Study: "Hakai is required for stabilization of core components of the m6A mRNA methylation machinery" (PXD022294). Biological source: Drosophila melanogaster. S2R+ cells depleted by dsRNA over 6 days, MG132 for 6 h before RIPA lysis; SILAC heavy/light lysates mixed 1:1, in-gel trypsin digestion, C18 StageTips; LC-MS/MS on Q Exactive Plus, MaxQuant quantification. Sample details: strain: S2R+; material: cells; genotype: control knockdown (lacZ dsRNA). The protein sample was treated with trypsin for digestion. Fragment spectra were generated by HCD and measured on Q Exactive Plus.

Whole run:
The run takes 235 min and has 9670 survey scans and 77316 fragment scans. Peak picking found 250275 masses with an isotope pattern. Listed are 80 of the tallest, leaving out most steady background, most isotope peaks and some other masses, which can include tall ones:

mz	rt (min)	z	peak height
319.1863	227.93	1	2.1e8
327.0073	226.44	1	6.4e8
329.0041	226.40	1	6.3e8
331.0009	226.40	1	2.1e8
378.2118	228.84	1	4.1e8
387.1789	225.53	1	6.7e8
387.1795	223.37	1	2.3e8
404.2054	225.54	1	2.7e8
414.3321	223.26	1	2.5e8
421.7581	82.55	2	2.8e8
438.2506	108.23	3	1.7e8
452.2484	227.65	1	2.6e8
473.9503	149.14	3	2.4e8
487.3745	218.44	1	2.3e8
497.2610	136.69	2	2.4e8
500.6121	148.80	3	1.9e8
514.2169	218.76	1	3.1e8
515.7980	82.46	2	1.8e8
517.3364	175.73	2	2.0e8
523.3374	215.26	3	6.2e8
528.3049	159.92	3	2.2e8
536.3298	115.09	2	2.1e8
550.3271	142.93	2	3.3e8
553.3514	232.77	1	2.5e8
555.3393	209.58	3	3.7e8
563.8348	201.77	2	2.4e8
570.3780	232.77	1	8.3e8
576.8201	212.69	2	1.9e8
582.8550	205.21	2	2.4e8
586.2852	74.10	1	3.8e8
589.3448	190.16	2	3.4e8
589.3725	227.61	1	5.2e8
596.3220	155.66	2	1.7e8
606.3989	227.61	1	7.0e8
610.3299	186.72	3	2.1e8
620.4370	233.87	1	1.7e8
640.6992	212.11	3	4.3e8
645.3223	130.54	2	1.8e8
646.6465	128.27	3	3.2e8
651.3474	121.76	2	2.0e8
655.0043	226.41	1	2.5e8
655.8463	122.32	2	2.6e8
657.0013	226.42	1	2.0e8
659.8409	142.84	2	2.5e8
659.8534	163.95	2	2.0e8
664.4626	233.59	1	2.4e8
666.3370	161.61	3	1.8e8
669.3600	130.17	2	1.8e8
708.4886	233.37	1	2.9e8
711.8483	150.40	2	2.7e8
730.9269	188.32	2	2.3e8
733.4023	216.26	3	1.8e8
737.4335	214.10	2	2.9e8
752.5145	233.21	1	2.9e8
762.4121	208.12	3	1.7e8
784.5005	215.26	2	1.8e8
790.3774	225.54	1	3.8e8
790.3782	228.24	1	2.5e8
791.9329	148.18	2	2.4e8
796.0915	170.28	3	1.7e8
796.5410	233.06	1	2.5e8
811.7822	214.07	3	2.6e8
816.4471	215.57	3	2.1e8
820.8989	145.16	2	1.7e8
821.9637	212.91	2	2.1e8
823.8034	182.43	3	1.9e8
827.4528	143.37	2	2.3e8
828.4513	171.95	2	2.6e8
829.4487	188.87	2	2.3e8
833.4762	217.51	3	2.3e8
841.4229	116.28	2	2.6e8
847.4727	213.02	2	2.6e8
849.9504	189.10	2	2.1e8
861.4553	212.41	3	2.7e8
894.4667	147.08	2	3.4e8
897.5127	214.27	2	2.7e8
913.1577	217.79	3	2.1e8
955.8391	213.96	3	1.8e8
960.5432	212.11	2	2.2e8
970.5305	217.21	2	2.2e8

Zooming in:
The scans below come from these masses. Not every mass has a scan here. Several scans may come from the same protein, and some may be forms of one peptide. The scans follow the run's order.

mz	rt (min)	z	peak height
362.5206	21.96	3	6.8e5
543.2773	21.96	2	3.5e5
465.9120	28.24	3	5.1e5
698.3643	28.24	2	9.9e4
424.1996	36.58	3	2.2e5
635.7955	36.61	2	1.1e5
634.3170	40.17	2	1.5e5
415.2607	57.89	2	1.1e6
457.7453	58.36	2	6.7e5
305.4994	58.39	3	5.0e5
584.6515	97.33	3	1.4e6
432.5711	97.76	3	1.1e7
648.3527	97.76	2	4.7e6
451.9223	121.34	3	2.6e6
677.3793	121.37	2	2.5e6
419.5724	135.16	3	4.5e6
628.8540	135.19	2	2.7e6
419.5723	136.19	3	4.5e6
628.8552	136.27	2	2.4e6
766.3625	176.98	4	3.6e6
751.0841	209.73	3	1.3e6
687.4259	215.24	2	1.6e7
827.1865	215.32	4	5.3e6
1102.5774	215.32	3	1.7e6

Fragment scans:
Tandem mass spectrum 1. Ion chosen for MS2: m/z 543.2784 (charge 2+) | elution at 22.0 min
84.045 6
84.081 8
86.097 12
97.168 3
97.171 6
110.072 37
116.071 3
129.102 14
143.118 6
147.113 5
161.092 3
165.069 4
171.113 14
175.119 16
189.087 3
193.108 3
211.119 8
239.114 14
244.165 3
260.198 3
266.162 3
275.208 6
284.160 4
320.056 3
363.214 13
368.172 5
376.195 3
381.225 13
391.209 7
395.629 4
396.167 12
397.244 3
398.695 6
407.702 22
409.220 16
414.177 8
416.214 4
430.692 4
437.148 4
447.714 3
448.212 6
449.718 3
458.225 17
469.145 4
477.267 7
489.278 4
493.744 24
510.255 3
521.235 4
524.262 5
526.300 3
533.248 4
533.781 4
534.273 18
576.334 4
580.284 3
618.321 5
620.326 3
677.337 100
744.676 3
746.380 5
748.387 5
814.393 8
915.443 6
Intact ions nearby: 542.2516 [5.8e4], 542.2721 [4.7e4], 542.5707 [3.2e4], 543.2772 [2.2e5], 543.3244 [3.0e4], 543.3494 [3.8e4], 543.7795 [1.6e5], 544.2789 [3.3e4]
Ion assignments: 175.12 y1 +R, 580.28 y4 +NYQ, 677.34 y5 +P, 814.39 y6 +H, 407.70 y6^2, 915.44 y7 +T, 458.23 y7^2, 493.74 y8^2 +A, 171.11 b2 +VA, 409.22 b4 +TH, 391.21 b4-H2O, 447.71 b8-NH3^2, 143.12 a2, 244.17 a3, 381.23 a4, 534.27 prec-H2O^2, 211.12 int(TH-CO), 239.11 int(TH), 84.05 immonium Q-NH3, 110.07 immonium H
Sequence: VATHPNYQR
Est. probability: 99%
Lower-ranked matches: none
Protein: RNA cytidine acetyltransferase (l(1)G0020, Q9W3C1)

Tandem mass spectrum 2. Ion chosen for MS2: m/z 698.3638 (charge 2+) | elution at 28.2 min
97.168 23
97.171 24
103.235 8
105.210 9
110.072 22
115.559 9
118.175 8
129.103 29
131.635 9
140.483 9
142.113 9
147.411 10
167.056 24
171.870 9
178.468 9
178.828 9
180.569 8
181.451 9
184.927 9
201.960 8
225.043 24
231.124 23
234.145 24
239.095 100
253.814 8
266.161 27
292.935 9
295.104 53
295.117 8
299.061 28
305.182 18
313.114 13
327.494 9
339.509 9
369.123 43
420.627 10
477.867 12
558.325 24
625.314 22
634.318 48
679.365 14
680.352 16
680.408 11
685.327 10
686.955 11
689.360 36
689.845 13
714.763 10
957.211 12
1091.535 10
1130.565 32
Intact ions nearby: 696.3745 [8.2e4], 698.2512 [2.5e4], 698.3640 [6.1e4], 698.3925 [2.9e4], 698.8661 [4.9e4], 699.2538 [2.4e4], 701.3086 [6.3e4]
Ion assignments: 234.15 y2 +SK, 305.18 y3 +A, 558.33 y6 +GPV, 1130.57 y11, 634.32 y12^2 +H, 266.16 b2 +KH, 625.31 b12^2, 129.10 y1-H2O, 689.36 prec-H2O^2, 689.85 prec-NH3^2, 110.07 immonium H
Sequence: KHTNLEDGPVASK
Est. probability: 99%
Lower-ranked matches: none
Protein: RNA cytidine acetyltransferase (l(1)G0020, Q9W3C1)

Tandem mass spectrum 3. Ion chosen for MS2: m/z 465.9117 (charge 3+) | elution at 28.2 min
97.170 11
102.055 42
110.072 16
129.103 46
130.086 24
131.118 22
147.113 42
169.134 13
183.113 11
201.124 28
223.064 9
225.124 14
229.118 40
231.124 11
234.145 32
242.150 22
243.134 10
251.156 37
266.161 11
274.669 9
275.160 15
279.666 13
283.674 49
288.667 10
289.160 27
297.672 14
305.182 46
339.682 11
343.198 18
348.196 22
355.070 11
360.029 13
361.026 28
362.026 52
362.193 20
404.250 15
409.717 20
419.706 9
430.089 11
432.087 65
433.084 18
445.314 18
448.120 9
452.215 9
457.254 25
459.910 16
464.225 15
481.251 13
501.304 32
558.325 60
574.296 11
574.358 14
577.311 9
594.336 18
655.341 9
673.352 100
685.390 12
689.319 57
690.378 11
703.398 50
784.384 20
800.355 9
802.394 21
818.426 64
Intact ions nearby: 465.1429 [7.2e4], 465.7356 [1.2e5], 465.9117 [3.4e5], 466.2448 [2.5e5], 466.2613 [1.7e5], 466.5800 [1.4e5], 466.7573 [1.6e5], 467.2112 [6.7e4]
The same neutral mass as scan 2, in a different charge state and at about the same time. Recurring here: that scan's b2, y2, y3 and y6.
Ion assignments: 147.11 y1 +K, 234.15 y2 +S, 305.18 y3 +A, 404.25 y4 +V, 501.30 y5 +P, 251.16 y5^2, 558.33 y6 +G, 279.67 y6^2, 673.35 y7 +D, 802.39 y8 +E, 266.16 b2 +KH, 481.25 b4 +TN, 594.34 b5 +L, 297.67 b5^2, 362.19 b6^2 +E, 419.71 b7^2 +D, 129.10 y1-H2O, 130.09 y1-NH3, 242.15 y5-H2O^2, 655.34 y7-H2O, 784.38 y8-H2O, 464.23 b4-NH3, 577.31 b5-NH3, 288.67 b5-H2O^2, 289.16 b5-NH3^2, 459.91 prec-H2O^3, 225.12 int(LE-H2O), 243.13 int(LE), 102.06 immonium E, 110.07 immonium H
Sequence: KHTNLEDGPVASK
Est. probability: 99%
Lower-ranked matches: none
Protein: RNA cytidine acetyltransferase (l(1)G0020, Q9W3C1)

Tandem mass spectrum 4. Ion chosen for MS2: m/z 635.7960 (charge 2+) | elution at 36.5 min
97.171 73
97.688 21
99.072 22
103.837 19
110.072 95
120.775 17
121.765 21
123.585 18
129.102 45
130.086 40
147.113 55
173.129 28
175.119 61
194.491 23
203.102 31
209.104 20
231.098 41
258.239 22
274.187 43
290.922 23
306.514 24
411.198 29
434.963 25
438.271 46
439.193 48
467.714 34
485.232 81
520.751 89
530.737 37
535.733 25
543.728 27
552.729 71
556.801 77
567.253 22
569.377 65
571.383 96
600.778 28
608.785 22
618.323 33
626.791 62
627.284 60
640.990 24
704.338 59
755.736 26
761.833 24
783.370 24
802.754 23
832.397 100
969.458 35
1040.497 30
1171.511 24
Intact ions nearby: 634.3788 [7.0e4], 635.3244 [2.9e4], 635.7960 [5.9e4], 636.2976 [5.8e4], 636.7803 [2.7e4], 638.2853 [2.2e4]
Ion assignments: 175.12 y1 +R, 704.34 y5, 832.40 y6 +Q, 969.46 y7 +H, 485.23 y7^2, 1040.50 y8 +A, 520.75 y8^2, 231.10 b2 +TE, 439.19 b4 +AH, 567.25 b5 +Q, 203.10 a2, 411.20 a4, 626.79 prec-H2O^2, 627.28 prec-NH3^2, 110.07 immonium H
Sequence: TEAHQTVTC[Nethylmaleimide]R
Est. probability: 99%
Lower-ranked matches: none
Protein: RNA cytidine acetyltransferase (l(1)G0020, Q9W3C1)

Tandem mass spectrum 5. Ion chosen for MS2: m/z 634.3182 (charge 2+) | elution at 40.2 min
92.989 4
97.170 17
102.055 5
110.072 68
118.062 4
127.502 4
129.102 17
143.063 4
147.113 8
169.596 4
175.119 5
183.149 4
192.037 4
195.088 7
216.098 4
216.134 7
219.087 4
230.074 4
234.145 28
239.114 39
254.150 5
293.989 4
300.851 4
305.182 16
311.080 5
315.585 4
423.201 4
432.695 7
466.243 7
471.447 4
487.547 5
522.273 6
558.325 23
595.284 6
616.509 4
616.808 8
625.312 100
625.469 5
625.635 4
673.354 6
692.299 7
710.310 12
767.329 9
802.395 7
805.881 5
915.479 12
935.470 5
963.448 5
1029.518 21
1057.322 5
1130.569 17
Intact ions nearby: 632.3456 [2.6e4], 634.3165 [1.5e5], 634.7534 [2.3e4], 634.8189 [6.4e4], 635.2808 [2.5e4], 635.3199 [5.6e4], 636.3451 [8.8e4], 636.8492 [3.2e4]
Compared with scan 2, this peptide measures about 128.09 Da lighter. Shared peaks include that scan's y2, y3, y6 and y11.
Ion assignments: 147.11 y1 +K, 234.15 y2 +S, 305.18 y3 +A, 558.33 y6 +GPV, 673.35 y7 +D, 802.40 y8 +E, 915.48 y9 +L, 1029.52 y10 +N, 1130.57 y11 +T, 239.11 b2 +HT, 466.24 b4 +NL, 595.28 b5 +E, 710.31 b6 +D, 767.33 b7 +G, 432.70 b8^2 +P, 963.45 b9 +V, 129.10 y1-H2O, 216.13 y2-H2O, 692.30 b6-H2O, 625.31 prec-H2O^2, 216.10 int(TN), 254.15 int(GPV), 102.06 immonium E, 110.07 immonium H
Sequence: HTNLEDGPVASK
Est. probability: 99%
Lower-ranked matches: none
Protein: RNA cytidine acetyltransferase (l(1)G0020, Q9W3C1)

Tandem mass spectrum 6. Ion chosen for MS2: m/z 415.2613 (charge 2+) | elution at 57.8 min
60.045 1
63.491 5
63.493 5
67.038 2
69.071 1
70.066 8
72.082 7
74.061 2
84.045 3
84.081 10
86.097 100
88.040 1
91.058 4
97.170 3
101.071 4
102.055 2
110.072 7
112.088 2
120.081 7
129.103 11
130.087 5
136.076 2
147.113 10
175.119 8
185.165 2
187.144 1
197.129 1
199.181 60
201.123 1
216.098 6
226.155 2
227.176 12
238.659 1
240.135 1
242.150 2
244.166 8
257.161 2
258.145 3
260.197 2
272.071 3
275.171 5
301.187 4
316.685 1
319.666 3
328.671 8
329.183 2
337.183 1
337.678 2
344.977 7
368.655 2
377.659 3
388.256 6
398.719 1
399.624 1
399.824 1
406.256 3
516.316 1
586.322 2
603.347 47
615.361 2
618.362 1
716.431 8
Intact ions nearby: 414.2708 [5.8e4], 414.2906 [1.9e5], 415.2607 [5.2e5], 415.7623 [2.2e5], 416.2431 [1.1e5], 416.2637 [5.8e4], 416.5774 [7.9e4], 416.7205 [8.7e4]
Ion assignments: 147.11 y1 +K, 275.17 y2 +Q, 388.26 y3 +L, 516.32 y4 +Q, 603.35 y5 +S, 716.43 y6 +I, 227.18 b2 +LI, 129.10 y1-H2O, 130.09 y1-NH3, 257.16 y2-H2O, 258.15 y2-NH3, 586.32 y5-NH3, 199.18 a2, 406.26 prec-H2O^2, 201.12 int(IS), 216.10 int(SQ), 242.15 int(QL), 329.18 int(ISQ), 60.05 immonium S, 84.05 immonium Q-NH3, 84.08 immonium K-NH3, 86.10 immonium L/I, 101.07 immonium Q
Sequence: LISQLQK
Est. probability: 99%
Lower-ranked matches: none
Protein: RNA cytidine acetyltransferase (l(1)G0020, Q9W3C1)

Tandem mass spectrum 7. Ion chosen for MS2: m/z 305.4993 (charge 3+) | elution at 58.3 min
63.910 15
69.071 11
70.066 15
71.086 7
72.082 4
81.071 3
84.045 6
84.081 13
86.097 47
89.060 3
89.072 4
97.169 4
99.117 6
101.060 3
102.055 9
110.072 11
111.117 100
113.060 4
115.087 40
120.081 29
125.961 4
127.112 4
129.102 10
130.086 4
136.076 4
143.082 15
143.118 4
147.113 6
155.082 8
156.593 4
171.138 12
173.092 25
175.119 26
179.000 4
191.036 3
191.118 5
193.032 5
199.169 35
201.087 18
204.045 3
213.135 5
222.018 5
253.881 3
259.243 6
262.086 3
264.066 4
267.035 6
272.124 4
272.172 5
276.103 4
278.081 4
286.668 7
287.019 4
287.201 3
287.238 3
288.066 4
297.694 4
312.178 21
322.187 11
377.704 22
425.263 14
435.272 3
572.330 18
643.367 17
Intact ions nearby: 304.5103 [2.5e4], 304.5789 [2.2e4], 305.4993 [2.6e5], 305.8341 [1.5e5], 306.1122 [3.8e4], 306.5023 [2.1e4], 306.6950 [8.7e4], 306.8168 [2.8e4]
Ion assignments: 175.12 y1 +R, 312.18 y2 +H, 156.59 y2^2, 425.26 y3 +L, 213.14 y3^2, 572.33 y4 +F, 286.67 y4^2, 643.37 y5 +A, 322.19 y5^2, 143.08 b2 +AA, 272.12 b3 +E, 377.70 y6-H2O^2, 115.09 a2, 173.09 int(AE-CO), 201.09 int(AE), 84.05 immonium E-H2O, 86.10 immonium L/I, 102.06 immonium E, 110.07 immonium H, 120.08 immonium F
Sequence: AAEAFLHR
Est. probability: 99%
Lower-ranked matches: none
Protein: RNA cytidine acetyltransferase (l(1)G0020, Q9W3C1)

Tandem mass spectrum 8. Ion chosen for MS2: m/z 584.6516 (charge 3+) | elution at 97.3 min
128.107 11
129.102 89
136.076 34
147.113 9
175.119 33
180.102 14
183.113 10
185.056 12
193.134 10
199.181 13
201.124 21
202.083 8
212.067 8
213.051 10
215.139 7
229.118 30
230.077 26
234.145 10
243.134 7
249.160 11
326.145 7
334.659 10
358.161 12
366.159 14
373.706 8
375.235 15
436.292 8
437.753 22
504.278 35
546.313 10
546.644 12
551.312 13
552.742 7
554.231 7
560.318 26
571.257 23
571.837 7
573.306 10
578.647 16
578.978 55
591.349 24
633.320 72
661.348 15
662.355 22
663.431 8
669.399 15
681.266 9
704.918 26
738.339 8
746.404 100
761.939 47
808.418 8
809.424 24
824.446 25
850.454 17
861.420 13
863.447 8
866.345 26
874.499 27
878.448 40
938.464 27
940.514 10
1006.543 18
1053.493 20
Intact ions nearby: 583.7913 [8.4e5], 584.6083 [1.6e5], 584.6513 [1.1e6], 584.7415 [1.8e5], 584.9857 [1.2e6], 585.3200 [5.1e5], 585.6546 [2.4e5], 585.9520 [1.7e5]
Ion assignments: 175.12 y1 +R, 375.24 y3 +SI, 504.28 y4 +E, 633.32 y5 +E, 746.40 y6 +L, 373.71 y6^2, 874.50 y7 +K, 437.75 y7^2, 591.35 y10^2 +PPL, 669.40 y11^2 +R, 704.92 y12^2 +A, 761.94 y13^2 +N, 546.31 y14^3 +N, 230.08 b2 +DN, 571.26 b5 +NAR, 334.66 b6^2 +P, 878.45 b8 +PL, 1006.54 b9 +K, 560.32 b10^2 +L, 212.07 b2-H2O, 213.05 b2-NH3, 554.23 b5-NH3, 326.15 b6-NH3^2, 861.42 b8-NH3, 551.31 b10-H2O^2, 202.08 a2, 850.45 a8, 578.65 prec-H2O^3, 578.98 prec-NH3^3, 183.11 int(SI-H2O), 201.12 int(SI), 215.14 int(LE-CO), 243.13 int(LE), 436.29 int(PPLK), 546.64 y14^3 M+1
Sequence: DNNARPPLKLEESIR
Est. probability: 99%
Lower-ranked matches: none
Protein: RNA cytidine acetyltransferase (l(1)G0020, Q9W3C1)

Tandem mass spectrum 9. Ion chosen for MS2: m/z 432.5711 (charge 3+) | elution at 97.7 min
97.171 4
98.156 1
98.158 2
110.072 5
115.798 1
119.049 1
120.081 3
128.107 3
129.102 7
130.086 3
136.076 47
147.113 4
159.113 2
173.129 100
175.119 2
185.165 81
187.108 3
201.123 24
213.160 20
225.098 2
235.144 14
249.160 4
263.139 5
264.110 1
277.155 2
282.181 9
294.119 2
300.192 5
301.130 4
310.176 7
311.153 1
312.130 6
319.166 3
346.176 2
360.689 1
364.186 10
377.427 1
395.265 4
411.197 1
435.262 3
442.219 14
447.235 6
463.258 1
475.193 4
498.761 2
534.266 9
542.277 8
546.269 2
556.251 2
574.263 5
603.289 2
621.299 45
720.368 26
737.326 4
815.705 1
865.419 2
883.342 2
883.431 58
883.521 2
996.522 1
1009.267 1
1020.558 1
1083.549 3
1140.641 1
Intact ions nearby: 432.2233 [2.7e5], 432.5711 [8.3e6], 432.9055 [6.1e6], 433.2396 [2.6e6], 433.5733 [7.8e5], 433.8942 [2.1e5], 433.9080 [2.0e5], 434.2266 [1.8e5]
Ion assignments: 147.11 y1 +K, 310.18 y2 +Y, 447.24 y3 +H, 534.27 y4 +S, 621.30 y5 +S, 311.15 y5^2, 720.37 y6 +V, 360.69 y6^2, 883.43 y7 +Y, 442.22 y7^2, 996.52 y8 +I, 498.76 y8^2, 1083.55 y9 +S, 542.28 y9^2, 213.16 b2 +LV, 300.19 b3 +S, 129.10 y1-H2O, 130.09 y1-NH3, 603.29 y5-H2O, 865.42 y7-H2O, 282.18 b3-H2O, 395.27 b4-H2O, 185.17 a2, 159.11 int(VS-CO), 173.13 int(SI-CO), 187.11 int(VS), 201.12 int(SI), 225.10 int(SH), 235.14 int(YV-CO), 249.16 int(IY-CO), 263.14 int(YV), 277.16 int(IY), 294.12 int(SSH-H2O), 301.13 int(HY), 312.13 int(SSH), 346.18 int(SIY-H2O), 364.19 int(SIY), 411.20 int(VSSH), 463.26 int(VSIY), 475.19 int(SSHY), 110.07 immonium H, 136.08 immonium Y
Sequence: LVSIYVSSHYK
Est. probability: 99%
Lower-ranked matches: none
Protein: RNA cytidine acetyltransferase (l(1)G0020, Q9W3C1)

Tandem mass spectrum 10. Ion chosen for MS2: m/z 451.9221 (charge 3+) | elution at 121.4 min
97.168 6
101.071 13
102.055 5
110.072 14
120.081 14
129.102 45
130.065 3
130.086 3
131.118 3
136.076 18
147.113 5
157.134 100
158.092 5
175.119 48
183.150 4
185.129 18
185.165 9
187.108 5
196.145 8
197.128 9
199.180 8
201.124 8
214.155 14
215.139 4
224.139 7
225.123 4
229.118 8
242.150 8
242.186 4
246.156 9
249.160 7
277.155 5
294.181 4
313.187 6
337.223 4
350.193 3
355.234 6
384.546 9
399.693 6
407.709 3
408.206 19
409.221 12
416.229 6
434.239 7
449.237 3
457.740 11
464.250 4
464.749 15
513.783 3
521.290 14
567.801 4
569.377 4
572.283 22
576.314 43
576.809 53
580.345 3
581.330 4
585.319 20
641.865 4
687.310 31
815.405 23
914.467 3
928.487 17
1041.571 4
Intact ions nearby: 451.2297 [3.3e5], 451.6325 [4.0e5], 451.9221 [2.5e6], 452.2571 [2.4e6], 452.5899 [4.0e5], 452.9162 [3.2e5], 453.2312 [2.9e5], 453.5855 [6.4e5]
Ion assignments: 175.12 y1 +R, 246.16 y2 +A, 409.22 y3 +Y, 572.28 y4 +Y, 687.31 y5 +D, 815.41 y6 +K, 408.21 y6^2, 928.49 y7 +L, 464.75 y7^2, 1041.57 y8 +L, 521.29 y8^2, 585.32 y9^2 +Q, 641.87 y10^2 +I, 185.13 b2 +AI, 313.19 b3 +Q, 158.09 y1-NH3, 399.69 y6-NH3^2, 576.31 y9-H2O^2, 576.81 y9-NH3^2, 157.13 a2, 214.16 int(IQ-CO), 242.15 int(IQ), 242.19 int(LK), 355.23 int(IQL), 101.07 immonium Q, 136.08 immonium Y
Sequence: AIQLLKDYYAR
Est. probability: 99%
Lower-ranked matches: none
Protein: RNA cytidine acetyltransferase (l(1)G0020, Q9W3C1)

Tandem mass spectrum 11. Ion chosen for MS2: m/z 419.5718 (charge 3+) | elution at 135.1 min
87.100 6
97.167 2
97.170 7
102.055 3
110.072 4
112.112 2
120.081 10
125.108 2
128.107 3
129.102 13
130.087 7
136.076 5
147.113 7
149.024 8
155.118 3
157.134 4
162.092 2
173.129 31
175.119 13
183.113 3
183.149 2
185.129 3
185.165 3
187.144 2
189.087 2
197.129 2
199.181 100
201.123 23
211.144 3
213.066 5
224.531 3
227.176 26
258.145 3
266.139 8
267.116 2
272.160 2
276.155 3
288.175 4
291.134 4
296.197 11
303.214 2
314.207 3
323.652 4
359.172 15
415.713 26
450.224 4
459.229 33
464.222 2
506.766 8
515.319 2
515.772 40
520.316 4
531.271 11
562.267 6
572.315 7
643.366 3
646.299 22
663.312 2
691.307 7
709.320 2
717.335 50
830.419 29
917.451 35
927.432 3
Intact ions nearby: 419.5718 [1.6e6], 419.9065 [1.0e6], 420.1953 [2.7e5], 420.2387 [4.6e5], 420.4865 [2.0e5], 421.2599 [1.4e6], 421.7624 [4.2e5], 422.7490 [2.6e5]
Ion assignments: 175.12 y1 +R, 303.21 y2 +K, 531.27 y3 +C[Nethylmaleimide], 266.14 y3^2, 646.30 y4 +D, 323.65 y4^2, 717.34 y5 +A, 359.17 y5^2, 830.42 y6 +L, 415.71 y6^2, 917.45 y7 +S, 459.23 y7^2, 515.77 y8^2 +L, 572.32 y9^2 +I, 227.18 b2 +LI, 450.22 y7-H2O^2, 506.77 y8-H2O^2, 199.18 a2, 157.13 int(LA-CO), 173.13 int(LS-CO), 183.11 int(LS-H2O), 185.13 int(LA), 201.12 int(LS), 272.16 int(SLA), 296.20 int(ILS-H2O), 314.21 int(ILS)
Sequence: LILSLADC[Nethylmaleimide]KR
Est. probability: 99%
Lower-ranked matches: none
Protein: RNA cytidine acetyltransferase (l(1)G0020, Q9W3C1)

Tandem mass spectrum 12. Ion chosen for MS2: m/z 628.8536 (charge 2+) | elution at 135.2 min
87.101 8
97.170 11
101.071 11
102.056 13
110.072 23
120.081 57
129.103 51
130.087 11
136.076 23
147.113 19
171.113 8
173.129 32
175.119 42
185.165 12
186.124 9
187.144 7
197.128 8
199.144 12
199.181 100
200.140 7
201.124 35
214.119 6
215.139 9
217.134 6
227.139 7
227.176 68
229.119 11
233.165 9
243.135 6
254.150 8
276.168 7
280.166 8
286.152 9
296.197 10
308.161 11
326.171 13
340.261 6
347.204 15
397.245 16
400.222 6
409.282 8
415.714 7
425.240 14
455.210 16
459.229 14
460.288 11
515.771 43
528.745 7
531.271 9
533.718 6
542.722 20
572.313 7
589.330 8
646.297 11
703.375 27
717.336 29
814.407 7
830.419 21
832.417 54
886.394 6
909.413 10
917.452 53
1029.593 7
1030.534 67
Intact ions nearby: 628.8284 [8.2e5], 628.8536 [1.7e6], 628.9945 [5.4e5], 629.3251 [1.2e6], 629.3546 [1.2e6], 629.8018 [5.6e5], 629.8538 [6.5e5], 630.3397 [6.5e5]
The same neutral mass as scan 11, in a different charge state and at about the same time. The peaks in common include scan 11's y4, y5, y6, y6^2, y7, y7^2, y8^2 and y9^2.
Ion assignments: 175.12 y1 +R, 531.27 y3 +C[Nethylmaleimide]K, 646.30 y4 +D, 717.34 y5 +A, 830.42 y6 +L, 415.71 y6^2, 917.45 y7 +S, 459.23 y7^2, 1030.53 y8 +L, 515.77 y8^2, 572.31 y9^2 +I, 227.18 b2 +LI, 340.26 b3 +L, 409.28 b4-H2O, 199.18 a2, 173.13 int(LS-CO), 201.12 int(LS)
Sequence: LILSLADC[Nethylmaleimide]KR
Est. probability: 99%
Lower-ranked matches: none
Protein: RNA cytidine acetyltransferase (l(1)G0020, Q9W3C1)

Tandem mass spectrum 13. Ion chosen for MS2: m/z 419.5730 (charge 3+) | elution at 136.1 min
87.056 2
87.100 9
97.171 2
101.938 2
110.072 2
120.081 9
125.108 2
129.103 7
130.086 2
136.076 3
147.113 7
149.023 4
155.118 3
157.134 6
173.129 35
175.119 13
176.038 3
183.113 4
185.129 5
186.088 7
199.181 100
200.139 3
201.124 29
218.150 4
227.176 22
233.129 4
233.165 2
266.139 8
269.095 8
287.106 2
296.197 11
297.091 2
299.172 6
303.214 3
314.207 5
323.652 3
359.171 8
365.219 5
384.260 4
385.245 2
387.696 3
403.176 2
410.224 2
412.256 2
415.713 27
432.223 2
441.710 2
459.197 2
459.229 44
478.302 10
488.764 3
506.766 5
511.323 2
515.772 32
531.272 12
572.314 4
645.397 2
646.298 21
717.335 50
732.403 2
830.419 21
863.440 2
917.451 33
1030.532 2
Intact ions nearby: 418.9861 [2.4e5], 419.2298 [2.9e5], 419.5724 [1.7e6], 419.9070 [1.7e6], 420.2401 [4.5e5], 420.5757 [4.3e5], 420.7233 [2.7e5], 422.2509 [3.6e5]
The same precursor as scan 11. Shared peaks include scan 11's y5, y5^2, y6, y6^2, y7, y7^2, y8^2 and y9^2.
Ion assignments: 175.12 y1 +R, 303.21 y2 +K, 531.27 y3 +C[Nethylmaleimide], 266.14 y3^2, 646.30 y4 +D, 323.65 y4^2, 717.34 y5 +A, 359.17 y5^2, 830.42 y6 +L, 415.71 y6^2, 917.45 y7 +S, 459.23 y7^2, 1030.53 y8 +L, 515.77 y8^2, 572.31 y9^2 +I, 227.18 b2 +LI, 506.77 y8-H2O^2, 199.18 a2, 157.13 int(LA-CO), 173.13 int(LS-CO), 183.11 int(LS-H2O), 185.13 int(LA), 201.12 int(LS), 296.20 int(ILS-H2O), 314.21 int(ILS), 385.25 int(LSLA)
Sequence: LILSLADC[Nethylmaleimide]KR
Est. probability: 99%
Lower-ranked matches: none
Protein: RNA cytidine acetyltransferase (l(1)G0020, Q9W3C1)

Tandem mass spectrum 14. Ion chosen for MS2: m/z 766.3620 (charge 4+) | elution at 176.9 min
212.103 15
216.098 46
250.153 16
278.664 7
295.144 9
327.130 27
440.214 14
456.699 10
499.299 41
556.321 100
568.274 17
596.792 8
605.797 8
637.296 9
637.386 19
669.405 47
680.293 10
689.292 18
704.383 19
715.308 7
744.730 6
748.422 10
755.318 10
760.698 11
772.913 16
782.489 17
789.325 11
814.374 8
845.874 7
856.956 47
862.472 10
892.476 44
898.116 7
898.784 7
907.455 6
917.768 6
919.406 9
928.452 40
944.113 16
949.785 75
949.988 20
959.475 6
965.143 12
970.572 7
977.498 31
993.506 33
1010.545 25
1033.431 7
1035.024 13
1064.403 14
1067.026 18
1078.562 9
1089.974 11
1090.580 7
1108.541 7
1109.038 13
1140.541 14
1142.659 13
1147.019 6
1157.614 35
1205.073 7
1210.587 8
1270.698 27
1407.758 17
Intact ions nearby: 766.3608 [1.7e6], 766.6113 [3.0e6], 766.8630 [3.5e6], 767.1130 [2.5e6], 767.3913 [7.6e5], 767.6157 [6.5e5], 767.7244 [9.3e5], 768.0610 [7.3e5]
Ion assignments: 499.30 y4, 250.15 y4^2, 556.32 y5 +G, 278.66 y5^2, 669.41 y6 +L, 782.49 y7 +L, 1010.55 y8 +C[Nethylmaleimide], 1157.61 y9 +F, 1270.70 y10 +L, 1407.76 y11 +H, 704.38 y11^2, 772.91 y12^2 +H, 856.96 y14^2 +PA, 892.48 y15^2 +A, 949.99 y16^2 +D, 993.51 y17^2 +S, 1067.03 y18^2 +M[Oxidation], 1140.54 y19^2 +M[Oxidation], 760.70 y19^3, 949.79 y24^3, 216.10 b2 +NT, 1035.02 y18-CH4SO^2, 1108.54 y19-CH4SO^2, 295.14 b3-H2O, 637.30 b6-H2O, 212.10 int(PN), 327.13 int(PND), 440.21 int(PNDL), 568.27 int(PNDLQ), 715.31 int(PNDLQM[Oxidation]), 1109.04 y19-CH4SO^2 M+1
Sequence: NTPNDLQM[Oxidation]M[Oxidation]SDAPAHHLFC[Nethylmaleimide]LLGPVQR
Est. probability: 99%
Lower-ranked matches: none
Protein: RNA cytidine acetyltransferase (l(1)G0020, Q9W3C1)

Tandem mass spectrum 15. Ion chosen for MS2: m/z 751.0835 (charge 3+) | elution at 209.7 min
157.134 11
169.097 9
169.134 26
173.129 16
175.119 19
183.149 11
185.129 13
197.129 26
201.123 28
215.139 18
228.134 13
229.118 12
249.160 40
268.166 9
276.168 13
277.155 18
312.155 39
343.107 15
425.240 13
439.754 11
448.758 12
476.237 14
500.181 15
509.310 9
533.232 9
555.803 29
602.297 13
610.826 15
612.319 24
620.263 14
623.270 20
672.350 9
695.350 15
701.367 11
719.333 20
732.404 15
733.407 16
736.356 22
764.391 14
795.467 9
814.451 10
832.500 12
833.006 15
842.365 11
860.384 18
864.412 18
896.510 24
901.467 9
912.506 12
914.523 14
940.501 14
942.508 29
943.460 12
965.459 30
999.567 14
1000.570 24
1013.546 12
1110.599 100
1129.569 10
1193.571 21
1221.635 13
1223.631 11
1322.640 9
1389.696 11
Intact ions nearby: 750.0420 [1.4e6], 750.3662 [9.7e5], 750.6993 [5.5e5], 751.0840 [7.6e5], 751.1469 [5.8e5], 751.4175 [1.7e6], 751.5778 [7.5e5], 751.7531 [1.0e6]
Ion assignments: 602.30 y4, 701.37 y5 +V, 814.45 y6 +L, 942.51 y8 +GA, 1013.55 y9 +A, 1110.60 y10 +P, 555.80 y10^2, 914.52 b8, 1221.64 y11-NH3, 795.47 b7-H2O, 896.51 b8-H2O, 448.76 b8-H2O^2, 215.14 a2, 509.31 int(PAGALV)
Sequence: ELKESLLTVQPAGALVNLC[Nethylmaleimide]K
Est. probability: 90%
Lower-ranked matches: none
Protein: RNA cytidine acetyltransferase (l(1)G0020, Q9W3C1)

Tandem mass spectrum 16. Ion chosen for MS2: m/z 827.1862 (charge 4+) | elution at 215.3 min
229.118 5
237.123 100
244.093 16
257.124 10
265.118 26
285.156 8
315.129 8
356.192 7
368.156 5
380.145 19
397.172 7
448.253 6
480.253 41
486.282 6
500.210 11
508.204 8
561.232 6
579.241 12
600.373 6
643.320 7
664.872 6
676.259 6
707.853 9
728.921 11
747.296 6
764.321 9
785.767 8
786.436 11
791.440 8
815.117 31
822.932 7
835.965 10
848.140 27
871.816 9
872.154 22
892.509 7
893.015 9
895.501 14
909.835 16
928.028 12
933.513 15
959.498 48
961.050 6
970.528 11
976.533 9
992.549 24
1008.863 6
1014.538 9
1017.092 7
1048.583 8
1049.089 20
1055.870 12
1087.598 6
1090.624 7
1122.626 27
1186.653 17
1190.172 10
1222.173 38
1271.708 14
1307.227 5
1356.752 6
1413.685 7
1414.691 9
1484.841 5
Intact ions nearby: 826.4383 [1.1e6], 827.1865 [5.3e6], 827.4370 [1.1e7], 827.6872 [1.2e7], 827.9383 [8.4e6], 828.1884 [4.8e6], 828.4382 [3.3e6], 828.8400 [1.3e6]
Ion assignments: 959.50 y9, 480.25 y9^2, 1087.60 y10 +K, 664.87 y12^2 +QL, 728.92 y13^2 +K, 486.28 y13^3, 786.44 y14^2 +D, 835.97 y15^2 +V, 892.51 y16^2 +L, 928.03 y17^2 +A, 992.55 y18^2 +E, 1049.09 y19^2 +I, 1122.63 y20^2 +F, 1186.65 y21^2 +Q, 791.44 y21^3, 1222.17 y22^2 +A, 815.12 y22^3, 1271.71 y23^2 +V, 848.14 y23^3, 1307.23 y24^2 +A, 871.82 y24^3, 909.84 y25^3 +N, 933.51 y26^3 +A, 1014.54 y28^3 +DQ, 265.12 b2 +TY, 380.15 b3 +D, 508.20 b4 +Q, 579.24 b5 +A, 764.32 b7 +NA, 895.50 y9-CH4SO, 448.25 y9-CH4SO^2, 1017.09 y19-CH4SO^2, 1090.62 y20-CH4SO^2, 1190.17 y22-CH4SO^2, 561.23 b5-H2O, 676.26 b6-NH3, 747.30 b7-NH3, 237.12 a2, 822.93 prec-NH3^4, 244.09 int(DQ), 257.12 int(ANA), 285.16 int(NAV), 315.13 int(DQA), 356.19 int(ANAV), 872.15 y24^3 M+1, 893.02 y16^2 M+1
Sequence: TYDQANAVAQFIEALVDKQLKPPM[Oxidation]SLTAAR
Est. probability: 99%
Lower-ranked matches: none
Protein: RNA cytidine acetyltransferase (l(1)G0020, Q9W3C1)

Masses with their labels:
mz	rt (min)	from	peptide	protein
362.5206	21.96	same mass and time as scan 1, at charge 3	VATHPNYQR	l(1)G0020
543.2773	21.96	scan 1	VATHPNYQR	l(1)G0020
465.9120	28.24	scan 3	KHTNLEDGPVASK	l(1)G0020
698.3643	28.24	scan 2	KHTNLEDGPVASK	l(1)G0020
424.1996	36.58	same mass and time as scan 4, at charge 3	TEAHQTVTC[Nethylmaleimide]R	l(1)G0020
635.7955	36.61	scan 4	TEAHQTVTC[Nethylmaleimide]R	l(1)G0020
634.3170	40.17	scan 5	HTNLEDGPVASK	l(1)G0020
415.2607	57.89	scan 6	LISQLQK	l(1)G0020
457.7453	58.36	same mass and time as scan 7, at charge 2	AAEAFLHR	l(1)G0020
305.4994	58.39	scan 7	AAEAFLHR	l(1)G0020
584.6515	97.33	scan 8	DNNARPPLKLEESIR	l(1)G0020
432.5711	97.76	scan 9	LVSIYVSSHYK	l(1)G0020
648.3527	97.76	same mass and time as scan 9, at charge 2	LVSIYVSSHYK	l(1)G0020
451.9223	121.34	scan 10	AIQLLKDYYAR	l(1)G0020
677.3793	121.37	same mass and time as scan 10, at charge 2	AIQLLKDYYAR	l(1)G0020
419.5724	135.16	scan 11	LILSLADC[Nethylmaleimide]KR	l(1)G0020
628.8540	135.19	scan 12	LILSLADC[Nethylmaleimide]KR	l(1)G0020
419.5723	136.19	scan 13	LILSLADC[Nethylmaleimide]KR	l(1)G0020
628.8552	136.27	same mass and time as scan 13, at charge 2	LILSLADC[Nethylmaleimide]KR	l(1)G0020
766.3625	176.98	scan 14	NTPNDLQM[Oxidation]M[Oxidation]SDAPAHHLFC[Nethylmaleimide]LLGPVQR	l(1)G0020
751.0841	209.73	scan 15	ELKESLLTVQPAGALVNLC[Nethylmaleimide]K	l(1)G0020
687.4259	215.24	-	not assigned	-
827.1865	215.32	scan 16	TYDQANAVAQFIEALVDKQLKPPM[Oxidation]SLTAAR	l(1)G0020
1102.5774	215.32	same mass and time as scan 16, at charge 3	TYDQANAVAQFIEALVDKQLKPPM[Oxidation]SLTAAR	l(1)G0020

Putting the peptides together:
- Scans 1, 2, 3, 4, 5, 6, 7, 8, 9, 10, 11, 12, 13, 14, 15 and 16: 13 peptides of RNA cytidine acetyltransferase (l(1)G0020, Q9W3C1). These scans cover residues 170-179, 184-193, 232-281, 422-443, 494-538, 601-609 and 616-639 of its 1008 residues.